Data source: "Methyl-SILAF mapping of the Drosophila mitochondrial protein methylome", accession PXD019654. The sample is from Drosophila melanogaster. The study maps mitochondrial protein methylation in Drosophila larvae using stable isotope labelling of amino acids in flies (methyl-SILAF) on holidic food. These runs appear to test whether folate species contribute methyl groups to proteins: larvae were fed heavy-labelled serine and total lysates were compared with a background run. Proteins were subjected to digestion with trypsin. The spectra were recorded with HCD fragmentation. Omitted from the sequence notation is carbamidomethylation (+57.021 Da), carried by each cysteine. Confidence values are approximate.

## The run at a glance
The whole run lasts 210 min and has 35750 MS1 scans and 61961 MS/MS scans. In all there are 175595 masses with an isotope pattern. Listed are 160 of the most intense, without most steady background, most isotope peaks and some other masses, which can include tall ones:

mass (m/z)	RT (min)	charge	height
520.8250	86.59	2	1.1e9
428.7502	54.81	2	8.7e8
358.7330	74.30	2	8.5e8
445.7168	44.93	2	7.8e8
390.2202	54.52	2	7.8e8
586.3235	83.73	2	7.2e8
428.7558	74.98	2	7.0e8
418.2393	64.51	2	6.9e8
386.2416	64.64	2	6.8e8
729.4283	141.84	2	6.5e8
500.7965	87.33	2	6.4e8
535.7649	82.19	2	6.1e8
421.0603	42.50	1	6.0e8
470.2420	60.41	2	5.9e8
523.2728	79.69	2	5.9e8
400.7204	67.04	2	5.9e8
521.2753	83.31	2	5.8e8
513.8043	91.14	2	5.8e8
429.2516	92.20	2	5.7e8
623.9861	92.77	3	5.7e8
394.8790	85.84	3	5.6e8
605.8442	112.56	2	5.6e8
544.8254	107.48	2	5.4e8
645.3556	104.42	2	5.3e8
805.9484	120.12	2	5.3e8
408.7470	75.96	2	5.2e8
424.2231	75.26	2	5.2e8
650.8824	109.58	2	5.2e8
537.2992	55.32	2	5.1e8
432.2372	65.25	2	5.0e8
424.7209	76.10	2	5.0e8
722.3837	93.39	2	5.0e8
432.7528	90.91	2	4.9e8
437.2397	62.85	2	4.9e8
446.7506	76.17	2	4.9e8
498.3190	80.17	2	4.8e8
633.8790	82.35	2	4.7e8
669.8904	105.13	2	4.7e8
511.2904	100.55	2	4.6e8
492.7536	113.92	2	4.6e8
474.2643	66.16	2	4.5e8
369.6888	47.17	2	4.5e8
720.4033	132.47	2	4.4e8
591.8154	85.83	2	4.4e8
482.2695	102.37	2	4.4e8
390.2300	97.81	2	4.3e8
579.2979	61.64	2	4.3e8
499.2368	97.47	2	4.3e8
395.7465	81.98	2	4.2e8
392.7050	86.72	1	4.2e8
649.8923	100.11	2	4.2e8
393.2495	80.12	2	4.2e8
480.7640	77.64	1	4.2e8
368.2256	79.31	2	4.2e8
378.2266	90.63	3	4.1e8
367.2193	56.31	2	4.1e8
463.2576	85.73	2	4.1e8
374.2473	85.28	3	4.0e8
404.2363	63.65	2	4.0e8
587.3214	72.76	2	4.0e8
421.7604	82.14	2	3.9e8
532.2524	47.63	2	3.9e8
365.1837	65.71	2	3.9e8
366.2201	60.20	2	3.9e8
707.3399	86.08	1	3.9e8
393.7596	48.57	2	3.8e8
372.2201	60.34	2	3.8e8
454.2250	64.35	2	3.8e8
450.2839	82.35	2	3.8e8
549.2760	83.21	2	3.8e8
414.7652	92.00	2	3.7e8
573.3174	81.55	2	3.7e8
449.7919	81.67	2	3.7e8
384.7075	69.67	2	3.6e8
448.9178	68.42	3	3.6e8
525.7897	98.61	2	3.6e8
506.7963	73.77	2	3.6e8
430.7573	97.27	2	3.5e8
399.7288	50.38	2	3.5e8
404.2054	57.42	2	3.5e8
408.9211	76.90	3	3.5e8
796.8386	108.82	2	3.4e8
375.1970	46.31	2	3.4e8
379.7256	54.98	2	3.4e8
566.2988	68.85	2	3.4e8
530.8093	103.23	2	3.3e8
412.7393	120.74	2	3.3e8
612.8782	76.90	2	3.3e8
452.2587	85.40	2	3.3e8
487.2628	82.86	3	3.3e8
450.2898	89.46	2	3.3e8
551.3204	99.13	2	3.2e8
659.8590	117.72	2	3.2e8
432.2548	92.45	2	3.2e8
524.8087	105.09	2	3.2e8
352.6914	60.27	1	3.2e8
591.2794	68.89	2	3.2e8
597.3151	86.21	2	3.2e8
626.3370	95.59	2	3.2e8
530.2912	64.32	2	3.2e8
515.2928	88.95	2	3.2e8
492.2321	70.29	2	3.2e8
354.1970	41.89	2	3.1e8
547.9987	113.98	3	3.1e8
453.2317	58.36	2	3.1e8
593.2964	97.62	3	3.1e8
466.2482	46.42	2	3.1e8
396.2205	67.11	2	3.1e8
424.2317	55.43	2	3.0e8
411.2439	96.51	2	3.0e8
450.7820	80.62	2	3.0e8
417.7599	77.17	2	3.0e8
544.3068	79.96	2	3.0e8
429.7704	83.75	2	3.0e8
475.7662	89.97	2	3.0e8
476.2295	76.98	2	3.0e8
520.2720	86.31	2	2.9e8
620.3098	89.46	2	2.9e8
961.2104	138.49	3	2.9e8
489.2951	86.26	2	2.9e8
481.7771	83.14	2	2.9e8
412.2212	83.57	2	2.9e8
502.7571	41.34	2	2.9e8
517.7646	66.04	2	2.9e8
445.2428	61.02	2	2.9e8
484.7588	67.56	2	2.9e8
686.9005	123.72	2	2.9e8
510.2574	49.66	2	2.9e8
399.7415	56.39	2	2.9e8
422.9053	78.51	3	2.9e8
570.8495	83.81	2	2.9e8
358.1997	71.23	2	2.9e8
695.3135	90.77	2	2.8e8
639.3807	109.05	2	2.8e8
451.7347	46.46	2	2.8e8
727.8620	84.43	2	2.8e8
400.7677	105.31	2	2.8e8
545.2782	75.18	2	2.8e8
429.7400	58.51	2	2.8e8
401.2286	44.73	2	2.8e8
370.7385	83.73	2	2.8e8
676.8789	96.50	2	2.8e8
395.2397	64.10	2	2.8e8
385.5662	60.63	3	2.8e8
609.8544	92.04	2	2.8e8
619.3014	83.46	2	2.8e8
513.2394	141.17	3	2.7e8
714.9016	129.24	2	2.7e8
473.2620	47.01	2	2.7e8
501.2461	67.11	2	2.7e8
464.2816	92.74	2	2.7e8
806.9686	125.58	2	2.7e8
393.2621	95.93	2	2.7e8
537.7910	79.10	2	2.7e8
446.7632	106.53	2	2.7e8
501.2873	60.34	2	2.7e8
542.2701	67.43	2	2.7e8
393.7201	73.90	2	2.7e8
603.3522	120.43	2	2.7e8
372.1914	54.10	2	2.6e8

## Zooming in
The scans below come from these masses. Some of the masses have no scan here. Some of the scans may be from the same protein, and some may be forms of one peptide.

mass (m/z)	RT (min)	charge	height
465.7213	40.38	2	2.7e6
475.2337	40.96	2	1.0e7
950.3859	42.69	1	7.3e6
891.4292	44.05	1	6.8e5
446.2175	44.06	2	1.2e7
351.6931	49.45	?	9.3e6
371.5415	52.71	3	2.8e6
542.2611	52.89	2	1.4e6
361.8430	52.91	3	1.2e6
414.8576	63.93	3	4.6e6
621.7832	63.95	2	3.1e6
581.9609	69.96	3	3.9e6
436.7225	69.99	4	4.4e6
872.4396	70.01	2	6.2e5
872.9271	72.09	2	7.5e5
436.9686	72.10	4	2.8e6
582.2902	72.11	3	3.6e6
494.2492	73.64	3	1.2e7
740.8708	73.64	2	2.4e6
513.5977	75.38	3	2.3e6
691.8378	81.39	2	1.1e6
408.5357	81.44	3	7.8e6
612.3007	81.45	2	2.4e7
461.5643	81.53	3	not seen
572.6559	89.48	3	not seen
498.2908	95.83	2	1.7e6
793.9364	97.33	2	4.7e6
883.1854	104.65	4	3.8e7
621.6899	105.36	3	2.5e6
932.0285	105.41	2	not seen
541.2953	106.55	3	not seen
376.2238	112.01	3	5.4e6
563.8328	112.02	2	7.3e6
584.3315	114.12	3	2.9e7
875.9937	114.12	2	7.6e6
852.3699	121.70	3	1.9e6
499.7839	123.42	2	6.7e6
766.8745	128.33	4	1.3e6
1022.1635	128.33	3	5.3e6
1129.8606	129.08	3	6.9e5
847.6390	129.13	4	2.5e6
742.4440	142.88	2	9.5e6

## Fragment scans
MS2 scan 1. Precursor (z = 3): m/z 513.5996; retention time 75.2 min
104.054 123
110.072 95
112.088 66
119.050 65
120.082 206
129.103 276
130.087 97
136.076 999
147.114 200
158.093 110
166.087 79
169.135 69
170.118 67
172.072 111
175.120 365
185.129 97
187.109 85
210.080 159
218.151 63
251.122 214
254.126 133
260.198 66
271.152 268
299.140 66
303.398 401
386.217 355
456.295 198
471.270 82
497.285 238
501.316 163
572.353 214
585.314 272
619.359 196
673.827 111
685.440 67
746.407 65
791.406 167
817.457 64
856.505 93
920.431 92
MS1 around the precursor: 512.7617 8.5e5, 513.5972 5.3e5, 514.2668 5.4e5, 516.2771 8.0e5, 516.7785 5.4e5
Best candidate: RTVNNYGDYPALR, probability 0.99
Source protein: Very long-chain-fatty-acid--CoA ligase bubblegum (bgm, Q9V3S9)
Annotated peaks:
175.12 y1
456.30 y4
619.36 y5
791.41 y7
471.27 b4
585.31 b5
920.43 b8
158.09 y1-NH3
673.83 b12-H2O^2
112.09 imm(R-NH3)
136.08 imm(Y)

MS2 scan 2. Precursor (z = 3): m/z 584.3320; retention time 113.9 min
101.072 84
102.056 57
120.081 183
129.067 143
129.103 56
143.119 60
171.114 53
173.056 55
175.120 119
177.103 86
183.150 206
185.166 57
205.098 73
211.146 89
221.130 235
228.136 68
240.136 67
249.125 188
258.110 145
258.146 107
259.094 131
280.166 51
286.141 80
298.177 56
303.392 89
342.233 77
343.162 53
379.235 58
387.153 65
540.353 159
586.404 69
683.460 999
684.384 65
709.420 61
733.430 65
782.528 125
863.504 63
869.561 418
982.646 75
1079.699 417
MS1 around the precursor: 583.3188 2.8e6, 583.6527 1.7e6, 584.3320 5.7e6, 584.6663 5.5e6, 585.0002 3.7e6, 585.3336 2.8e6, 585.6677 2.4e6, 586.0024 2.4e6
Best candidate: DGIGAEEPISVPGLLKR, probability 0.99
Source protein: Very long-chain-fatty-acid--CoA ligase bubblegum (bgm, Q9V3S9)
Annotated peaks:
175.12 y1
586.40 y5
683.46 y6
342.23 y6^2
782.53 y7
869.56 y8
982.65 y9
1079.70 y10
540.35 y10^2
733.43 y14^2
173.06 b2
286.14 b3
343.16 b4
258.15 a3
101.07 internal GA-CO
129.07 internal GA
143.12 internal GI-CO
171.11 internal GI
183.15 internal PI-CO
211.15 internal PI
228.14 internal GIG
258.11 internal GAE
259.09 internal EE
280.17 internal PIS-H2O
298.18 internal PIS
387.15 internal GAEE
102.06 imm(E)

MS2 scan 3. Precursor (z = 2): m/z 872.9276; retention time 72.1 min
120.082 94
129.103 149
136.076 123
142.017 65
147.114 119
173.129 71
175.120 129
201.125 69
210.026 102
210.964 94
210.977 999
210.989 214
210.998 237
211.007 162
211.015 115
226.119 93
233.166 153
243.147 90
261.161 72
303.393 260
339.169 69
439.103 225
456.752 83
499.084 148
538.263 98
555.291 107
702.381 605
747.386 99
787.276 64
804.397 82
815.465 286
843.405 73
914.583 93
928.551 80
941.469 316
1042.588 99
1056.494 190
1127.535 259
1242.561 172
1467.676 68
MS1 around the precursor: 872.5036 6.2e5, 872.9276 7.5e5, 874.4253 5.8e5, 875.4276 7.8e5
Best candidate: FINKDAN[Deamidated]GHGELCIR, probability 0.99
Source protein: Very long-chain-fatty-acid--CoA ligase bubblegum (bgm, Q9V3S9)
Annotated peaks:
175.12 y1
747.39 y6
941.47 y8
1056.49 y9
1127.54 y10
1242.56 y11
261.16 b2
804.40 b7
1467.68 y13-NH3
843.41 b8-H2O
233.17 a2
120.08 imm(F)

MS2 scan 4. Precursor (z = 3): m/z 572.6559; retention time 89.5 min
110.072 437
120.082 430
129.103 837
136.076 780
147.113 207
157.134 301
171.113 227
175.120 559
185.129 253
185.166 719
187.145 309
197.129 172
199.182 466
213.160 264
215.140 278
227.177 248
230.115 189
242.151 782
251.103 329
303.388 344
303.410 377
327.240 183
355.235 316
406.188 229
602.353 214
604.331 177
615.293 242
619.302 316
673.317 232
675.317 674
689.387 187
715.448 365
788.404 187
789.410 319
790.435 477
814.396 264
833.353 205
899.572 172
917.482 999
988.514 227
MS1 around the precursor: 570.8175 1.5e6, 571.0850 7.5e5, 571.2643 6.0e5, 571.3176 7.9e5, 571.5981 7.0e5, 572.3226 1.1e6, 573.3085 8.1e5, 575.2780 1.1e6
Best candidate: VLTLASAAAPMSPETKK isolated at M+1, probability 0.90
Source protein: Very long-chain-fatty-acid--CoA ligase bubblegum (bgm, Q9V3S9)
Annotated peaks:
147.11 y1
602.35 y5
689.39 y6
917.48 y8
988.51 y9
213.16 b2
129.10 y1-H2O
185.17 a2

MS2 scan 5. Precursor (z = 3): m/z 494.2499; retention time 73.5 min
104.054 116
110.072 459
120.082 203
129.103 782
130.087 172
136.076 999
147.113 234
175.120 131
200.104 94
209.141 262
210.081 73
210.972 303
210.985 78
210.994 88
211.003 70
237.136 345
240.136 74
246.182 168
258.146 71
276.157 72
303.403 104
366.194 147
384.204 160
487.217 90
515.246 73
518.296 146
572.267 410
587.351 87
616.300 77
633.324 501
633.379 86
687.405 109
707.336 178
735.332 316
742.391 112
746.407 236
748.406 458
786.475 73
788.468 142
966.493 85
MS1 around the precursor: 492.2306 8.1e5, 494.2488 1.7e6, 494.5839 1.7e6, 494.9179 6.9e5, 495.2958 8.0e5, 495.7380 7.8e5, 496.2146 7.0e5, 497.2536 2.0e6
Best candidate: HVFMGYIDNKEK, probability 0.99
Source protein: Very long-chain-fatty-acid--CoA ligase bubblegum (bgm, Q9V3S9)
Annotated peaks:
147.11 y1
276.16 y2
518.30 y4
633.32 y5
746.41 y6
966.49 y8
237.14 b2
384.20 b3
515.25 b4
572.27 b5
735.33 b6
129.10 y1-H2O
130.09 y1-NH3
258.15 y2-H2O
616.30 y5-NH3
366.19 b3-H2O
209.14 a2
707.34 a6
487.22 internal DNKE
104.05 imm(M)
110.07 imm(H)
120.08 imm(F)
136.08 imm(Y)

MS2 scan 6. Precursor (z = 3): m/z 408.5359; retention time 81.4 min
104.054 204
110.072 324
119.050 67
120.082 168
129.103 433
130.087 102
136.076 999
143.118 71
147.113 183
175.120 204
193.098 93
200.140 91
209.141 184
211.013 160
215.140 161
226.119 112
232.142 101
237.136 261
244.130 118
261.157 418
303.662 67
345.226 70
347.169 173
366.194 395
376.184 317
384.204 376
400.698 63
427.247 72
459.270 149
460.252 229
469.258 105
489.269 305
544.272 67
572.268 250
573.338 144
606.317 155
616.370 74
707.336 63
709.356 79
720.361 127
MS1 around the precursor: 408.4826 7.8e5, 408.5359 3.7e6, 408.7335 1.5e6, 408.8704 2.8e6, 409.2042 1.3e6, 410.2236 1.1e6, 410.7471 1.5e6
Relative to scan 5, the neutral mass is about 257.14 Da lighter. The peaks in common include that scan's b2, b3, b5 and y1. Moved by the same mass: that scan's y4 to 261.16 (y2 here), y5 to 376.18 (y3 here), y6 to 489.27 (y4 here), y8 to 709.36 (y6 here).
Best candidate: HVFMGYIDNK, probability 0.99
Source protein: Very long-chain-fatty-acid--CoA ligase bubblegum (bgm, Q9V3S9)
Annotated peaks:
147.11 y1
261.16 y2
376.18 y3
489.27 y4
709.36 y6
237.14 b2
384.20 b3
572.27 b5
129.10 y1-H2O
130.09 y1-NH3
244.13 y2-NH3
366.19 b3-H2O
209.14 a2
544.27 a5
104.05 imm(M)
110.07 imm(H)
120.08 imm(F)
136.08 imm(Y)

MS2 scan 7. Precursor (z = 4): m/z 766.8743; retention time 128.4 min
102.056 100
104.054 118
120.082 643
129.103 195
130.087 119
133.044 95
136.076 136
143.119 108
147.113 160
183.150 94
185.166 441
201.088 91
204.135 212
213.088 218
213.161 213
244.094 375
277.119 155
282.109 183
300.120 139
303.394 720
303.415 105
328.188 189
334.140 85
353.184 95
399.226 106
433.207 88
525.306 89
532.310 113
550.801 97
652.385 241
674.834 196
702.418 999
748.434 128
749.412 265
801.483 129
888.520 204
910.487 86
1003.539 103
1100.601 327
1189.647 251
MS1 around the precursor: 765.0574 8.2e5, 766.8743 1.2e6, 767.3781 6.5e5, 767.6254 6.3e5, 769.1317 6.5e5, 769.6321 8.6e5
Best candidate: IVDAFGMSETAGCHTICLPDSVGLNTIGK isolated at M+1, probability 0.90
Source protein: Very long-chain-fatty-acid--CoA ligase bubblegum (bgm, Q9V3S9)
Annotated peaks:
147.11 y1
204.14 y2
532.31 y5
702.42 y7
801.48 y8
888.52 y9
1003.54 y10
1100.60 y11
550.80 y11^2
213.16 b2
328.19 b3
399.23 b4
129.10 y1-H2O
130.09 y1-NH3
185.17 a2
213.09 internal PD
282.11 internal PDS-H2O
300.12 internal PDS
334.14 internal DAF
433.21 internal VDAF
102.06 imm(E)
104.05 imm(M)
120.08 imm(F)
133.04 imm(C(cam))

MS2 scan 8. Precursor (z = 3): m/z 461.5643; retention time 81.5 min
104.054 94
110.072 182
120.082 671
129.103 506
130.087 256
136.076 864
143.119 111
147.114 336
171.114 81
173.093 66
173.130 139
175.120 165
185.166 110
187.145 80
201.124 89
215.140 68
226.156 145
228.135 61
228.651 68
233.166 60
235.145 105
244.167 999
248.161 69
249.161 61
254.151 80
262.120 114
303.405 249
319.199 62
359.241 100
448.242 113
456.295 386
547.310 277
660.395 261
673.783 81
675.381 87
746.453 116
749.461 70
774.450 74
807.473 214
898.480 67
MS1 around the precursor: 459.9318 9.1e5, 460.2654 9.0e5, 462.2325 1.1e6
Best candidate: TVNNYGDYPALR, probability 0.90
Source protein: Very long-chain-fatty-acid--CoA ligase bubblegum (bgm, Q9V3S9)
Annotated peaks:
175.12 y1
359.24 y3
456.30 y4
228.65 y4^2
201.12 b2
173.13 a2
136.08 imm(Y)

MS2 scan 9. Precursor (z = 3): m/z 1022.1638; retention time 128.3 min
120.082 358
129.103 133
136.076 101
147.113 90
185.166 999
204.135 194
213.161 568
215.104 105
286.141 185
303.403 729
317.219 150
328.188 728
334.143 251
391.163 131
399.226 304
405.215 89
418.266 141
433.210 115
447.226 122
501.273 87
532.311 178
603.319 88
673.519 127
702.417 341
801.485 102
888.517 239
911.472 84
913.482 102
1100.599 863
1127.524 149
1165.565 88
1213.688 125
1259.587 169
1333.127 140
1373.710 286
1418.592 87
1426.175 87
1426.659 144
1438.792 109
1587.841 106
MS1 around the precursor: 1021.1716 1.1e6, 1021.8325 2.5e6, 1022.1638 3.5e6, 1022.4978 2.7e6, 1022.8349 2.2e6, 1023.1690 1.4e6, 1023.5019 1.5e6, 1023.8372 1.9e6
Best candidate: IVDAFGMSETAGCHTICLPDSVGLNTIGK isolated at M+1, probability 0.99
Source protein: Very long-chain-fatty-acid--CoA ligase bubblegum (bgm, Q9V3S9)
Annotated peaks:
147.11 y1
204.14 y2
317.22 y3
418.27 y4
532.31 y5
702.42 y7
801.49 y8
888.52 y9
1100.60 y11
1213.69 y12
1373.71 y13
1587.84 y15
1165.57 y22^2
1259.59 y24^2
1333.13 y25^2
1426.18 y27^2
213.16 b2
328.19 b3
399.23 b4
603.32 b6
129.10 y1-H2O
185.17 a2
215.10 internal VD
286.14 internal VDA
334.14 internal DAF
391.16 internal DAFG
433.21 internal VDAF
120.08 imm(F)

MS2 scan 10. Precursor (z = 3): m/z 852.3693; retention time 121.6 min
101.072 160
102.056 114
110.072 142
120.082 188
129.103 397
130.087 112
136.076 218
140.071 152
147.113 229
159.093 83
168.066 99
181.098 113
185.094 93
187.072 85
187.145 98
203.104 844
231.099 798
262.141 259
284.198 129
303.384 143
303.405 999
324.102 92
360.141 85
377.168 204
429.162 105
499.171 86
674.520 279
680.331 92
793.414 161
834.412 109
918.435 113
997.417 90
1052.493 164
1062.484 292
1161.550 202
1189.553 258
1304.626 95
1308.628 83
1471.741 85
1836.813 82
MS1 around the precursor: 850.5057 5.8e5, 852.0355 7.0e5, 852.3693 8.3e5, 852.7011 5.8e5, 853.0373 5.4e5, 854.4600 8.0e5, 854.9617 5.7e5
Best candidate: TEESLDDDCWLHSGDLGFVDDK isolated at M+2, probability 0.90
Source protein: Very long-chain-fatty-acid--CoA ligase bubblegum (bgm, Q9V3S9)
Annotated peaks:
147.11 y1
262.14 y2
377.17 y3
680.33 y6
793.41 y7
1052.49 y10
1189.55 y11
997.42 y17^2
231.10 b2
360.14 b3
129.10 y1-H2O
130.09 y1-NH3
429.16 b4-H2O
203.10 a2
102.06 imm(E)
110.07 imm(H)
120.08 imm(F)
159.09 imm(W)

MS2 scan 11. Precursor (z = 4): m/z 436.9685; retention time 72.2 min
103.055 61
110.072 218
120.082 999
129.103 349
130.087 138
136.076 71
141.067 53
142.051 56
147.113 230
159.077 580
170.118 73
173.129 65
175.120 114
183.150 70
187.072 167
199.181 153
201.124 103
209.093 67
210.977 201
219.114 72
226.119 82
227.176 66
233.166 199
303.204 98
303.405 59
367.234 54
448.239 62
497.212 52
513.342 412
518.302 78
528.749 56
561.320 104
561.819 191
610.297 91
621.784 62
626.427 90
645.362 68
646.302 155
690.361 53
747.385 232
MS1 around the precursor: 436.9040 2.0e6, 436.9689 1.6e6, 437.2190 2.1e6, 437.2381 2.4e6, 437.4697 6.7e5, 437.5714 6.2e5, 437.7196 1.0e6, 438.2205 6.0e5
Best candidate: FINKDAN[Deamidated]GHGELCIR, probability 0.95
Source protein: Very long-chain-fatty-acid--CoA ligase bubblegum (bgm, Q9V3S9)
Annotated peaks:
175.12 y1
448.24 y3
561.32 y4
690.36 y5
747.39 y6
528.75 y9^2
621.78 y11^2
233.17 a2
110.07 imm(H)
120.08 imm(F)

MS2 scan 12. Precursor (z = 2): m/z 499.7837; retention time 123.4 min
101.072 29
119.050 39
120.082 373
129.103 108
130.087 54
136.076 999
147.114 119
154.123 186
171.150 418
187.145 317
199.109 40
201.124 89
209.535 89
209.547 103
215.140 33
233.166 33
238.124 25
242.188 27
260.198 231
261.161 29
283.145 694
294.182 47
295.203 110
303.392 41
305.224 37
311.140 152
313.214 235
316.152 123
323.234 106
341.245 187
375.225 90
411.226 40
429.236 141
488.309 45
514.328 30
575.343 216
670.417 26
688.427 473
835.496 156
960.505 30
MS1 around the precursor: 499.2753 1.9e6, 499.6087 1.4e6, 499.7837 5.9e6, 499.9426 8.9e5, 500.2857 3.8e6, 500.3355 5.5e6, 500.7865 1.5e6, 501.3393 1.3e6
Best candidate: YFLSLDLK, probability 0.99
Source protein: Very long-chain-fatty-acid--CoA ligase bubblegum (bgm, Q9V3S9)
Annotated peaks:
147.11 y1
260.20 y2
375.23 y3
488.31 y4
575.34 y5
688.43 y6
835.50 y7
311.14 b2
129.10 y1-H2O
130.09 y1-NH3
242.19 y2-H2O
670.42 y6-H2O
283.15 a2
201.12 internal LS
233.17 internal FL-CO
261.16 internal FL
316.15 internal SLD
429.24 internal LSLD
120.08 imm(F)
136.08 imm(Y)

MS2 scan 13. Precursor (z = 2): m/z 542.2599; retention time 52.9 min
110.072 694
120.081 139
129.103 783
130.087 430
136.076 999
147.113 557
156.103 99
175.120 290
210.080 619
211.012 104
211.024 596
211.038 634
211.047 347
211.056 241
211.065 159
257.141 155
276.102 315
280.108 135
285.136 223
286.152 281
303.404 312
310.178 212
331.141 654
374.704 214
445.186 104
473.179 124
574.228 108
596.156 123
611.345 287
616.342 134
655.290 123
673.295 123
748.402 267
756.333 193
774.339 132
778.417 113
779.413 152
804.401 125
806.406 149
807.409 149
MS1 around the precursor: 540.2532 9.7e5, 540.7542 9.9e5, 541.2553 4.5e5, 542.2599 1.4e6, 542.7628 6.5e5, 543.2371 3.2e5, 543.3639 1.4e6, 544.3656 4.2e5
Best candidate: N[Deamidated]GYHTVTYK, probability 0.98
Source protein: Very long-chain-fatty-acid--CoA ligase bubblegum (bgm, Q9V3S9)
Annotated peaks:
147.11 y1
310.18 y2
611.35 y5
748.40 y6
374.70 y6^2
473.18 b4
574.23 b5
673.30 b6
774.34 b7
129.10 y1-H2O
130.09 y1-NH3
655.29 b6-H2O
756.33 b7-H2O
445.19 a4
110.07 imm(H)
136.08 imm(Y)

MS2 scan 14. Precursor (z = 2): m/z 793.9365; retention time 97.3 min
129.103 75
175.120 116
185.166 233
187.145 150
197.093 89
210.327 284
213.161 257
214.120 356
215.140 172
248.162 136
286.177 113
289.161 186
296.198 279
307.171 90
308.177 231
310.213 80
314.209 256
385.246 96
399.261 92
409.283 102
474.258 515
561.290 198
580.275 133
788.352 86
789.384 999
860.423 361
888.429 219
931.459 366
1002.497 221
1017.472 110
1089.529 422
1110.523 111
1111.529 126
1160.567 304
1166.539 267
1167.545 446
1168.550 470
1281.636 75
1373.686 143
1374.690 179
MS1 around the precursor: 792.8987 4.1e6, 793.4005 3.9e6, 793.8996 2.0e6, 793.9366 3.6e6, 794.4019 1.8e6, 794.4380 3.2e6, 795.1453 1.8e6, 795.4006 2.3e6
Best candidate: VLTLASAAAPMSPETK, probability 0.90
Source protein: Very long-chain-fatty-acid--CoA ligase bubblegum (bgm, Q9V3S9)
Annotated peaks:
248.16 y2
474.26 y4
561.29 y5
789.38 y7
860.42 y8
931.46 y9
1002.50 y10
1089.53 y11
1160.57 y12
1374.69 y14
213.16 b2
314.21 b3
129.10 y1-H2O
296.20 b3-H2O
409.28 b4-H2O
185.17 a2
187.15 internal LT-CO
214.12 internal AAA
215.14 internal LT
286.18 internal TLA
399.26 internal LTLA

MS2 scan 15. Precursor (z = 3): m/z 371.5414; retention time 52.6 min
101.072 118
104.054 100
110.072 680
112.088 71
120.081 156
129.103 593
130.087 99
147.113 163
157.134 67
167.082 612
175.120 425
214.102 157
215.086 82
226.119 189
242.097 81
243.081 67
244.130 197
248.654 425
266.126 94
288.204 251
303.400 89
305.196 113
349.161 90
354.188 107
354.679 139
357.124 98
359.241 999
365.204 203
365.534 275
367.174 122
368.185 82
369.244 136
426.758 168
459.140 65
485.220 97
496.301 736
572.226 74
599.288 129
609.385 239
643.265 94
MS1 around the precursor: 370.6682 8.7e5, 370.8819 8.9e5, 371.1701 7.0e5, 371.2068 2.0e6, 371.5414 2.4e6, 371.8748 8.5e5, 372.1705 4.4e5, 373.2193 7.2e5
Best candidate: QMDKIHAIR isolated at M+1, probability 0.99
Source protein: Very long-chain-fatty-acid--CoA ligase bubblegum (bgm, Q9V3S9)
Annotated peaks:
175.12 y1
288.20 y2
359.24 y3
496.30 y4
248.65 y4^2
609.39 y5
305.20 y5^2
369.24 y6^2
426.76 y7^2
242.10 b2-H2O
243.08 b2-NH3
357.12 b3-H2O
485.22 b4-H2O
599.29 b5-NH3
368.19 b6-H2O^2
101.07 a1
365.20 p-H2O^3
365.53 p-NH3^3
244.13 internal DK
104.05 imm(M)
110.07 imm(H)
112.09 imm(R-NH3)

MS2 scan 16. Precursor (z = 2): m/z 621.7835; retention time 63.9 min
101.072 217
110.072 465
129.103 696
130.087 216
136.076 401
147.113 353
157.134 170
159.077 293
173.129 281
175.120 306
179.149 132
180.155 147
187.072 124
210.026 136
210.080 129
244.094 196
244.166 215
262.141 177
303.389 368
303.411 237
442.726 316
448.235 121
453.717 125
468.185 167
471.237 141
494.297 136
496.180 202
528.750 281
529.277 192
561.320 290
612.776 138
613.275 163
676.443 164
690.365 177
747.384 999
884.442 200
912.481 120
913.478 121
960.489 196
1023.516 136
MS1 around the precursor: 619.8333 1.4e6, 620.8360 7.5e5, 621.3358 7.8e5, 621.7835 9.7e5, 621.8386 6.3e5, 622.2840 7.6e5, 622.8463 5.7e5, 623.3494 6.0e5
Relative to scan 11, the neutral mass is about 502.29 Da lighter. Shared peaks include scan 11's y1, y3, y4, y5, y6 and y9^2.
Best candidate: DAN[Deamidated]GHGELCIR, probability 0.99
Source protein: Very long-chain-fatty-acid--CoA ligase bubblegum (bgm, Q9V3S9)
Annotated peaks:
175.12 y1
448.24 y3
561.32 y4
690.37 y5
747.38 y6
884.44 y7
442.73 y7^2
471.24 y8^2
528.75 y9^2
187.07 b2
496.18 b5
159.08 a2
468.19 a5
612.78 p-H2O^2
613.28 p-NH3^2
244.09 internal AN[Deamidated]G
110.07 imm(H)

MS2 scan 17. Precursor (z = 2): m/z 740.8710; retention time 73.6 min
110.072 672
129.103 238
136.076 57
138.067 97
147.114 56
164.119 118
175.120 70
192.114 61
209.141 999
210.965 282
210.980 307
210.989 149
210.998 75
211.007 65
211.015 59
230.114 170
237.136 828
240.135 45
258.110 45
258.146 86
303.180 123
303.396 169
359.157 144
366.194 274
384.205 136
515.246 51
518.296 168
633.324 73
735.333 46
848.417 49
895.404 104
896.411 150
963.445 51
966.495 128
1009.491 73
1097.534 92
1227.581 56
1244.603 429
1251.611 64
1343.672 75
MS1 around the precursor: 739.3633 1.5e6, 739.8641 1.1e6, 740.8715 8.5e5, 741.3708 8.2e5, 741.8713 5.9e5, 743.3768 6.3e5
The same neutral mass as scan 5, in a different charge state and at about the same time. Shared peaks include scan 5's b2, b3, b4, b6, y1, y4, y5 and y8.
Best candidate: HVFMGYIDNKEK, probability 0.99
Source protein: Very long-chain-fatty-acid--CoA ligase bubblegum (bgm, Q9V3S9)
Annotated peaks:
147.11 y1
518.30 y4
633.32 y5
966.50 y8
1097.53 y9
1244.60 y10
1343.67 y11
237.14 b2
384.21 b3
515.25 b4
735.33 b6
848.42 b7
963.45 b8
129.10 y1-H2O
258.15 y2-H2O
1227.58 y10-NH3
366.19 b3-H2O
209.14 a2
110.07 imm(H)
136.08 imm(Y)

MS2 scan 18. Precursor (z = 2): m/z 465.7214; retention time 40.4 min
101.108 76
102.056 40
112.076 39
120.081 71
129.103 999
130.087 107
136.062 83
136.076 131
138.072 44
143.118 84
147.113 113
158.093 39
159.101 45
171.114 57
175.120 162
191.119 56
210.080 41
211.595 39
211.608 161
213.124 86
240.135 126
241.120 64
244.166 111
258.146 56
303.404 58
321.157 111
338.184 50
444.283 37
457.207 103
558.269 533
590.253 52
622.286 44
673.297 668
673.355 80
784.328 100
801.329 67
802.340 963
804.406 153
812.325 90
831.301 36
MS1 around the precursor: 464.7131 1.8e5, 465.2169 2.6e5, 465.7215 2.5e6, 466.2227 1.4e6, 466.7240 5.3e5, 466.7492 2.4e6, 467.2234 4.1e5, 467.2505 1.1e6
Best candidate: KEDGYYR, probability 0.99
Source protein: Very long-chain-fatty-acid--CoA ligase bubblegum (bgm, Q9V3S9)
Annotated peaks:
175.12 y1
338.18 y2
558.27 y4
673.30 y5
802.34 y6
258.15 b2
158.09 y1-NH3
321.16 y2-NH3
784.33 y6-H2O
240.14 b2-H2O
241.12 b2-NH3
101.11 a1
457.21 p-NH3^2
102.06 imm(E)
136.08 imm(Y)

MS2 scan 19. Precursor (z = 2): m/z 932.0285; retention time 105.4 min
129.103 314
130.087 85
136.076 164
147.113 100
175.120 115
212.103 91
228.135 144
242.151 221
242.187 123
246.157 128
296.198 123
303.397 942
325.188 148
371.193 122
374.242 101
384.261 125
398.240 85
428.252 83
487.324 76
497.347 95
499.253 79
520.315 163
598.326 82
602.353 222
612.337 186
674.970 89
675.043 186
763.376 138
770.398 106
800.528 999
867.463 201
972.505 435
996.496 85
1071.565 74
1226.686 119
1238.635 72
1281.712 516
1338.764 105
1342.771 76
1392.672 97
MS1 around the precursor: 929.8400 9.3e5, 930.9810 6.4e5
Best candidate: LKAAIQIQEPYSPYLK isolated at M+1, probability 0.65; or LKAAIQIQ[Deamidated]EPYSPYLK, probability 0.30
Deamidation and a 13C precursor both add about 1 Da.
Source protein: Very long-chain-fatty-acid--CoA ligase bubblegum (bgm, Q9V3S9)
Annotated peaks (first sequence):
147.11 y1
520.32 y4
867.46 y7
242.19 b2
384.26 b4
497.35 b5
129.10 y1-H2O
130.09 y1-NH3
296.20 b3-NH3
136.08 imm(Y)

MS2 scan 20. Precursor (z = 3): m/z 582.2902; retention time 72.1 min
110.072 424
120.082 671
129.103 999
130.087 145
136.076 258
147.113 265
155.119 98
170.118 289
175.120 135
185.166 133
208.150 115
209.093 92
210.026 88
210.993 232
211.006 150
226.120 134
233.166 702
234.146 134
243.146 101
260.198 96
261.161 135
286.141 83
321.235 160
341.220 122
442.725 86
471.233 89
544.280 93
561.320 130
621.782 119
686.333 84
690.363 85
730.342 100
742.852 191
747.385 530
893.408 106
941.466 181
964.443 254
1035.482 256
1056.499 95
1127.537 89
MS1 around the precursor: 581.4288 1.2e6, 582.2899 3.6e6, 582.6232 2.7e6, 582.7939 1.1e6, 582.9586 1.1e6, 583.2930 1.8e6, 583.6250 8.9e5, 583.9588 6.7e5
The same neutral mass as scan 11, at another charge and at about the same time. Shared peaks include scan 11's y1, y4, y5, y6 and y11^2.
Best candidate: FINKDAN[Deamidated]GHGELCIR, probability 0.99
Source protein: Very long-chain-fatty-acid--CoA ligase bubblegum (bgm, Q9V3S9)
Annotated peaks:
175.12 y1
561.32 y4
690.36 y5
747.39 y6
442.73 y7^2
941.47 y8
471.23 y8^2
1056.50 y9
1127.54 y10
621.78 y11^2
742.85 y13^2
261.16 b2
233.17 a2
243.15 internal NK
110.07 imm(H)
120.08 imm(F)

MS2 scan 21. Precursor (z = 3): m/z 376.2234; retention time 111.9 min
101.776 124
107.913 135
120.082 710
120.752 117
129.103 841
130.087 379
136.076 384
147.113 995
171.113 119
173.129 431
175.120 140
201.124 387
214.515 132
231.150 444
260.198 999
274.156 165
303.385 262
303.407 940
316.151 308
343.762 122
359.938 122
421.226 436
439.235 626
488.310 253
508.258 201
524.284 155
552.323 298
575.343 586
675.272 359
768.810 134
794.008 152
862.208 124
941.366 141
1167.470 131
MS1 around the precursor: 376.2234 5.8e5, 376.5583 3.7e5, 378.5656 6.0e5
Against scan 12, this peptide measures about 128.10 Da heavier. The peaks in common include scan 12's y1, y2, y4 and y5. Shifted by that mass: scan 12's b2 to 439.24 (b3 here).
Best candidate: KYFLSLDLK, probability 0.99
Source protein: Very long-chain-fatty-acid--CoA ligase bubblegum (bgm, Q9V3S9)
Annotated peaks:
147.11 y1
260.20 y2
488.31 y4
575.34 y5
439.24 b3
552.32 b4
129.10 y1-H2O
130.09 y1-NH3
274.16 b2-H2O
421.23 b3-H2O
173.13 internal LS-CO
201.12 internal LS
316.15 internal SLD
120.08 imm(F)
136.08 imm(Y)

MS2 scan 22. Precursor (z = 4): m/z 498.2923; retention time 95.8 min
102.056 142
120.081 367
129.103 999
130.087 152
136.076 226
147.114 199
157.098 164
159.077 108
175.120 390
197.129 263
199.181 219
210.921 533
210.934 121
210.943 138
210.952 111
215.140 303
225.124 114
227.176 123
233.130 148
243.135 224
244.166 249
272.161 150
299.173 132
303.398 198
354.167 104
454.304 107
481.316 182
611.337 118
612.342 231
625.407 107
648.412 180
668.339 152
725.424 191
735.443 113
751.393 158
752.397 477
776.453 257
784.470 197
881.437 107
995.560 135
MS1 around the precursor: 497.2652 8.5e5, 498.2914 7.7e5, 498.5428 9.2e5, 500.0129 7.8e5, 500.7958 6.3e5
Best candidate: LKAAIQIQEPYSPYLKK, probability 0.90
Source protein: Very long-chain-fatty-acid--CoA ligase bubblegum (bgm, Q9V3S9)
Annotated peaks:
147.11 y1
648.41 y5
735.44 y6
995.56 y8
625.41 b6
129.10 y1-H2O
130.09 y1-NH3
102.06 imm(E)
136.08 imm(Y)

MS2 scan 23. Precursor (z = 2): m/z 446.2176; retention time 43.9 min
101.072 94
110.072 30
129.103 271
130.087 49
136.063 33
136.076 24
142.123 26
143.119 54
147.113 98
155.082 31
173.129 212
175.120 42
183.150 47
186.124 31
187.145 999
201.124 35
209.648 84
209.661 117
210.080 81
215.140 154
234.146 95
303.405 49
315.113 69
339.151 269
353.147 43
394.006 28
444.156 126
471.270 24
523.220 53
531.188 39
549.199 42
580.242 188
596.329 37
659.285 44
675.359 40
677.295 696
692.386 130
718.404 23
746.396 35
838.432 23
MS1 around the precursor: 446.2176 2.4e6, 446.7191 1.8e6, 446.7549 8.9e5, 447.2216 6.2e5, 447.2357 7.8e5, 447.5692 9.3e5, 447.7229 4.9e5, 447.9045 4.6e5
Best candidate: TLPGCESK, probability 0.99
Source protein: Very long-chain-fatty-acid--CoA ligase bubblegum (bgm, Q9V3S9)
Annotated peaks:
147.11 y1
234.15 y2
523.22 y4
580.24 y5
677.30 y6
339.15 y6^2
215.14 b2
129.10 y1-H2O
130.09 y1-NH3
659.29 y6-H2O
187.15 a2
155.08 internal PG
315.11 internal PGC
444.16 internal PGCE
531.19 internal PGCES

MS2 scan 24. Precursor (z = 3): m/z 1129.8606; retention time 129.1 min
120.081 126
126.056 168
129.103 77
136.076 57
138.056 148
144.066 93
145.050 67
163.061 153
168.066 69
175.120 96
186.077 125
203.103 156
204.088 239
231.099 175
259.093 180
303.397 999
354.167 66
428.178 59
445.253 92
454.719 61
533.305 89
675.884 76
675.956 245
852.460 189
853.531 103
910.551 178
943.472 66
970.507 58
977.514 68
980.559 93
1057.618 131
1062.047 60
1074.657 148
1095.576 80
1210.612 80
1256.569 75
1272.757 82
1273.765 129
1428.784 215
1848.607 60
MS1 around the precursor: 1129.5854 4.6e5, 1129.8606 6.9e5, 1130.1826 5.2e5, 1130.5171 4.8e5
Best candidate: TEESLDDDCWLHSGDLGFVDDKGYVSLTGR isolated at M+1, probability 0.90
Source protein: Very long-chain-fatty-acid--CoA ligase bubblegum (bgm, Q9V3S9)
Annotated peaks:
175.12 y1
533.31 y5
852.46 y8
980.56 y9
1095.58 y10
1210.61 y11
943.47 y18^2
231.10 b2
203.10 a2
120.08 imm(F)
136.08 imm(Y)

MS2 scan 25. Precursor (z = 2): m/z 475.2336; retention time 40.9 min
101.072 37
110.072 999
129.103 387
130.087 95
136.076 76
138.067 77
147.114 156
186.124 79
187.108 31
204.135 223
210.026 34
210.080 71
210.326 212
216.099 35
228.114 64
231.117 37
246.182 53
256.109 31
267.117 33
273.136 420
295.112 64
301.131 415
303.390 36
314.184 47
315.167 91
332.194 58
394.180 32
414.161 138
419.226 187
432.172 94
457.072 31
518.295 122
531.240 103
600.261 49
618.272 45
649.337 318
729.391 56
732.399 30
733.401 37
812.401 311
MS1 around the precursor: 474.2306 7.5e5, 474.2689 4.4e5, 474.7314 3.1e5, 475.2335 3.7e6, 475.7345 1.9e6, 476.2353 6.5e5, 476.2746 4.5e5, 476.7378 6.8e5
Best candidate: HYMVSQGK, probability 0.99
Source protein: Very long-chain-fatty-acid--CoA ligase bubblegum (bgm, Q9V3S9)
Annotated peaks:
147.11 y1
204.14 y2
332.19 y3
419.23 y4
518.30 y5
649.34 y6
812.40 y7
301.13 b2
432.17 b3
531.24 b4
618.27 b5
129.10 y1-H2O
130.09 y1-NH3
186.12 y2-H2O
187.11 y2-NH3
314.18 y3-H2O
315.17 y3-NH3
414.16 b3-H2O
600.26 b5-H2O
273.14 a2
216.10 internal SQ
231.12 internal MV
267.12 internal YM-CO
295.11 internal YM
394.18 internal YMV
101.07 imm(Q)
110.07 imm(H)
136.08 imm(Y)

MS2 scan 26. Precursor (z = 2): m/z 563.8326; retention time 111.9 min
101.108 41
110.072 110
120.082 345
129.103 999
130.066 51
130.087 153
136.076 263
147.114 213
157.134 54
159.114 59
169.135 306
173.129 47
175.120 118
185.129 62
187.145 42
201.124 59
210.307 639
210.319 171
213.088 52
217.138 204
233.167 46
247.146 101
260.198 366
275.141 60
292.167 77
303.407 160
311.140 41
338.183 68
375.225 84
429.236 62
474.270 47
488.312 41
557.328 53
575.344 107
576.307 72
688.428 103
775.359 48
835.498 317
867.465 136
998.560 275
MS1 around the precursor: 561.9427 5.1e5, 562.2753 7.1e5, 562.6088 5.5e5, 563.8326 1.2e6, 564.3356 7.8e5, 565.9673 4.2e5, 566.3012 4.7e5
Same neutral mass as scan 21, in a different charge state and at about the same time. Recurring here: that scan's y1, y2, y4 and y5.
Best candidate: KYFLSLDLK, probability 0.99
Source protein: Very long-chain-fatty-acid--CoA ligase bubblegum (bgm, Q9V3S9)
Annotated peaks:
147.11 y1
260.20 y2
375.23 y3
488.31 y4
575.34 y5
688.43 y6
835.50 y7
998.56 y8
292.17 b2
867.47 b7
129.10 y1-H2O
130.09 y1-NH3
557.33 y5-H2O
275.14 b2-NH3
101.11 a1
173.13 internal LS-CO
201.12 internal LS
311.14 internal YF
429.24 internal LSLD
120.08 imm(F)
136.08 imm(Y)

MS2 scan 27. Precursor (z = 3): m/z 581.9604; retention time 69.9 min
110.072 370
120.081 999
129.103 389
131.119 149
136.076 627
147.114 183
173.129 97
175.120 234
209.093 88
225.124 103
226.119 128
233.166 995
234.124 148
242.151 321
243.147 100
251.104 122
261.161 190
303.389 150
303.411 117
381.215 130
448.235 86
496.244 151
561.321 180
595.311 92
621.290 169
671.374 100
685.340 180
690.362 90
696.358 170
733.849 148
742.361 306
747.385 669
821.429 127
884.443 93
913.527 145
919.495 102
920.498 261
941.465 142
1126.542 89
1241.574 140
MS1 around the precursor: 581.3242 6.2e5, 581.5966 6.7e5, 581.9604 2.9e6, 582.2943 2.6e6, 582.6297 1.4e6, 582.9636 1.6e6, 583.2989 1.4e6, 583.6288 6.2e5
Against scan 3, this peptide measures about 0.98 Da lighter. Shared peaks include scan 3's b2, y1, y6 and y8. Shifted by that mass: that scan's y10 to 1126.54, y11 to 1241.57.
Best candidate: FINKDANGHGELCIR, probability 0.99
Source protein: Very long-chain-fatty-acid--CoA ligase bubblegum (bgm, Q9V3S9)
Annotated peaks:
175.12 y1
448.24 y3
561.32 y4
690.36 y5
747.39 y6
884.44 y7
941.47 y8
1126.54 y10
1241.57 y11
621.29 y11^2
685.34 y12^2
742.36 y13^2
261.16 b2
733.85 y13-NH3^2
243.15 b2-H2O
233.17 a2
110.07 imm(H)
120.08 imm(F)

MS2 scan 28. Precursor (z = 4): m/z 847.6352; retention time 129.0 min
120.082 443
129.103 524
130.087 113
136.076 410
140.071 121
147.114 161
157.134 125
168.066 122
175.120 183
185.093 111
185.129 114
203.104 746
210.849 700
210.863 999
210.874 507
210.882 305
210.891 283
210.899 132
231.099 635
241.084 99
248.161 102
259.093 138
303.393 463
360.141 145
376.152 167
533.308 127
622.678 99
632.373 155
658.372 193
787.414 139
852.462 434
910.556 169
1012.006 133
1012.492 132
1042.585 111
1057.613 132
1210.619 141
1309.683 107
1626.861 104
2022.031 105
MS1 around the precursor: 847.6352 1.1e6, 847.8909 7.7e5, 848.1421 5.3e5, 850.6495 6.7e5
Best candidate: TEESLDDDCWLHSGDLGFVDDKGYVSLTGR isolated at M+1, probability 0.90
Source protein: Very long-chain-fatty-acid--CoA ligase bubblegum (bgm, Q9V3S9)
Annotated peaks:
175.12 y1
533.31 y5
632.37 y6
852.46 y8
1210.62 y11
1309.68 y12
1626.86 y15
1012.01 y19^2
231.10 b2
360.14 b3
203.10 a2
120.08 imm(F)
136.08 imm(Y)

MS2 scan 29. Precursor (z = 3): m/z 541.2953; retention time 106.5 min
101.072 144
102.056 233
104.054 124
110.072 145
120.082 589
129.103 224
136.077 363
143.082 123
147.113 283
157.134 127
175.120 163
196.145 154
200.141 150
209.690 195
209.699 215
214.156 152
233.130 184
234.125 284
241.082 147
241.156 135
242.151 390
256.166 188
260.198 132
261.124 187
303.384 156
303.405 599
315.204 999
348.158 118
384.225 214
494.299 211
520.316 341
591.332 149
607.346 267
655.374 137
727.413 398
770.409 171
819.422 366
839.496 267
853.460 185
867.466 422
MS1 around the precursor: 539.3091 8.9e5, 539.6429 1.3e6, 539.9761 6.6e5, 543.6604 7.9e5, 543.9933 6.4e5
Best candidate: AAIQIQEPYSPYLK isolated at M+1, probability 0.99
Source protein: Very long-chain-fatty-acid--CoA ligase bubblegum (bgm, Q9V3S9)
Annotated peaks:
147.11 y1
260.20 y2
520.32 y4
607.35 y5
770.41 y6
867.47 y7
143.08 b2
256.17 b3
384.23 b4
129.10 y1-H2O
348.16 internal PYS
101.07 imm(Q)
102.06 imm(E)
136.08 imm(Y)

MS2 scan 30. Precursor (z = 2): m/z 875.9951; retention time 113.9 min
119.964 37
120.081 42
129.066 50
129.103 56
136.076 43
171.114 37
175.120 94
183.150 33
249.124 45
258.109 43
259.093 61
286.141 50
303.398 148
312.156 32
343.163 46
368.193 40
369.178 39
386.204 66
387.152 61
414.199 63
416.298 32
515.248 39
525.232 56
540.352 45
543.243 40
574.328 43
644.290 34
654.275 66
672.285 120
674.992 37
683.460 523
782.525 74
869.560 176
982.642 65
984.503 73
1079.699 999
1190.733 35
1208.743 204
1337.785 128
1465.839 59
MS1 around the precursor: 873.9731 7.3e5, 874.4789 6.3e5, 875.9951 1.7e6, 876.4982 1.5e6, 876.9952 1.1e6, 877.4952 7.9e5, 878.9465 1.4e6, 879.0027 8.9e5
The same neutral mass as scan 2, in a different charge state and at about the same time. Shared peaks include that scan's b4, y1, y6, y7, y8, y9, y10 and y10^2.
Best candidate: DGIGAEEPISVPGLLKR, probability 0.99
Source protein: Very long-chain-fatty-acid--CoA ligase bubblegum (bgm, Q9V3S9)
Annotated peaks:
175.12 y1
416.30 y3
683.46 y6
782.53 y7
869.56 y8
982.64 y9
1079.70 y10
540.35 y10^2
1208.74 y11
1337.79 y12
1465.84 y14
286.14 b3
343.16 b4
414.20 b5
543.24 b6
672.29 b7
1190.73 y11-H2O
525.23 b6-H2O
654.28 b7-H2O
386.20 a5
515.25 a6
644.29 a7
129.07 internal GA
171.11 internal GI
258.11 internal GAE
259.09 internal EE
387.15 internal GAEE

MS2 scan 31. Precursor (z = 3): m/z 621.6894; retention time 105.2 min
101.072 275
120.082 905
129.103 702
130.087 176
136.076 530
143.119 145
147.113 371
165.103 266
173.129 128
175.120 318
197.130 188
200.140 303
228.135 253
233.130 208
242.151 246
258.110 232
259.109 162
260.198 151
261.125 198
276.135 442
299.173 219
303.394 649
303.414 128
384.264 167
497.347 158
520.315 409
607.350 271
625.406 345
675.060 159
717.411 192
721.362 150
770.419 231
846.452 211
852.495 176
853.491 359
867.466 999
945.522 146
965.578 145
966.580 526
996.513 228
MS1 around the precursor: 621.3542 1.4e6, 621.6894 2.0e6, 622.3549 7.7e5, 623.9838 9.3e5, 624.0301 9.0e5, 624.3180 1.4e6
Best candidate: LKAAIQIQEPYSPYLK isolated at M+1, probability 0.99
Source protein: Very long-chain-fatty-acid--CoA ligase bubblegum (bgm, Q9V3S9)
Annotated peaks:
147.11 y1
260.20 y2
520.32 y4
607.35 y5
770.42 y6
867.47 y7
996.51 y8
384.26 b4
497.35 b5
625.41 b6
129.10 y1-H2O
130.09 y1-NH3
721.36 internal PYSPYL
101.07 imm(Q)
136.08 imm(Y)

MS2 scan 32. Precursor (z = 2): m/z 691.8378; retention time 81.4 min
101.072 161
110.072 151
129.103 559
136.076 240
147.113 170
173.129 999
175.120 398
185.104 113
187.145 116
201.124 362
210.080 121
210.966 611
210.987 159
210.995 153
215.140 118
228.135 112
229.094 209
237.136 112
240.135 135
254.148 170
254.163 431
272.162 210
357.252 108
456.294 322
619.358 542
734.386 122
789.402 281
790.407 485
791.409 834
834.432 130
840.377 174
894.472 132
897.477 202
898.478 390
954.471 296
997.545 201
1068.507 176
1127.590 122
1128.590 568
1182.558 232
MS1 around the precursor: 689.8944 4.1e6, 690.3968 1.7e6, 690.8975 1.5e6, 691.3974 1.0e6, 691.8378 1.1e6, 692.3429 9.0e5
The same neutral mass as scan 8, at another charge and at about the same time. Shared peaks include scan 8's b2, y1 and y4.
Best candidate: TVNNYGDYPALR, probability 0.90
Source protein: Very long-chain-fatty-acid--CoA ligase bubblegum (bgm, Q9V3S9)
Annotated peaks:
175.12 y1
456.29 y4
619.36 y5
734.39 y6
791.41 y7
954.47 y8
1068.51 y9
1182.56 y10
201.12 b2
173.13 a2
229.09 internal NN
136.08 imm(Y)

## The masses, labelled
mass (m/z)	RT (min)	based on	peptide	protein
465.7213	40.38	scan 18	KEDGYYR	bgm
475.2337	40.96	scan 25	HYMVSQGK	bgm
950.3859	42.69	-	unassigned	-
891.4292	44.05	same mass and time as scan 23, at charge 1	TLPGCESK	bgm
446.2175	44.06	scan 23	TLPGCESK	bgm
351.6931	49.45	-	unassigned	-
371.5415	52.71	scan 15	QMDKIHAIR isolated at M+1	bgm
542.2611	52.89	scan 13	N[Deamidated]GYHTVTYK	bgm
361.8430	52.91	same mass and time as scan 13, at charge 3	N[Deamidated]GYHTVTYK	bgm
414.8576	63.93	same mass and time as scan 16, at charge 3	DAN[Deamidated]GHGELCIR	bgm
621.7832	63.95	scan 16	DAN[Deamidated]GHGELCIR	bgm
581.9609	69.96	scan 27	FINKDANGHGELCIR	bgm
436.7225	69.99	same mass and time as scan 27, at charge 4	FINKDANGHGELCIR	bgm
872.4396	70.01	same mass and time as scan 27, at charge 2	FINKDANGHGELCIR	bgm
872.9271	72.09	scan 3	FINKDAN[Deamidated]GHGELCIR	bgm
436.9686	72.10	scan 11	FINKDAN[Deamidated]GHGELCIR	bgm
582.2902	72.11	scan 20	FINKDAN[Deamidated]GHGELCIR	bgm
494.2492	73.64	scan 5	HVFMGYIDNKEK	bgm
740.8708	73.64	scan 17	HVFMGYIDNKEK	bgm
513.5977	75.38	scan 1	RTVNNYGDYPALR	bgm
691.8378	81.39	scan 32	TVNNYGDYPALR	bgm
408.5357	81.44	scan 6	HVFMGYIDNK	bgm
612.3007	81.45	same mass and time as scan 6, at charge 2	HVFMGYIDNK	bgm
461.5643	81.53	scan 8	TVNNYGDYPALR	bgm
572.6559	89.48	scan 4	VLTLASAAAPMSPETKK isolated at M+1	bgm
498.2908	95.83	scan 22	LKAAIQIQEPYSPYLKK	bgm
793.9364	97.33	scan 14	VLTLASAAAPMSPETK	bgm
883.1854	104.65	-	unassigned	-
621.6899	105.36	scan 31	LKAAIQIQEPYSPYLK isolated at M+1	bgm
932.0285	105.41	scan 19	LKAAIQIQEPYSPYLK isolated at M+1 (uncertain)	bgm
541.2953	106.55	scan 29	AAIQIQEPYSPYLK isolated at M+1	bgm
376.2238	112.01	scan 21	KYFLSLDLK	bgm
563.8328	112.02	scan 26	KYFLSLDLK	bgm
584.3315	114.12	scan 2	DGIGAEEPISVPGLLKR	bgm
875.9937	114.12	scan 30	DGIGAEEPISVPGLLKR	bgm
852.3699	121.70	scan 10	TEESLDDDCWLHSGDLGFVDDK isolated at M+2	bgm
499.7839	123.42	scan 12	YFLSLDLK	bgm
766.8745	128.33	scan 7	IVDAFGMSETAGCHTICLPDSVGLNTIGK isolated at M+1	bgm
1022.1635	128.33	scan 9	IVDAFGMSETAGCHTICLPDSVGLNTIGK isolated at M+1	bgm
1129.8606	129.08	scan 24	TEESLDDDCWLHSGDLGFVDDKGYVSLTGR isolated at M+1	bgm
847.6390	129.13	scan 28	TEESLDDDCWLHSGDLGFVDDKGYVSLTGR isolated at M+1	bgm
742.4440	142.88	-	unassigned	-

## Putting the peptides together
- Scans 1, 2, 3, 4, 5, 6, 7, 8, 9, 10, 11, 12, 13, 14, 15, 16, 17, 18, 19, 20, 21, 22, 23, 24, 25, 26, 27, 28, 29, 30, 31 and 32: 22 peptides of Very long-chain-fatty-acid--CoA ligase bubblegum (bgm, Q9V3S9). These scans cover residues 38-66, 72-80, 159-167, 173-195, 356-363, 390-466 and 469-510 of its 666 residues.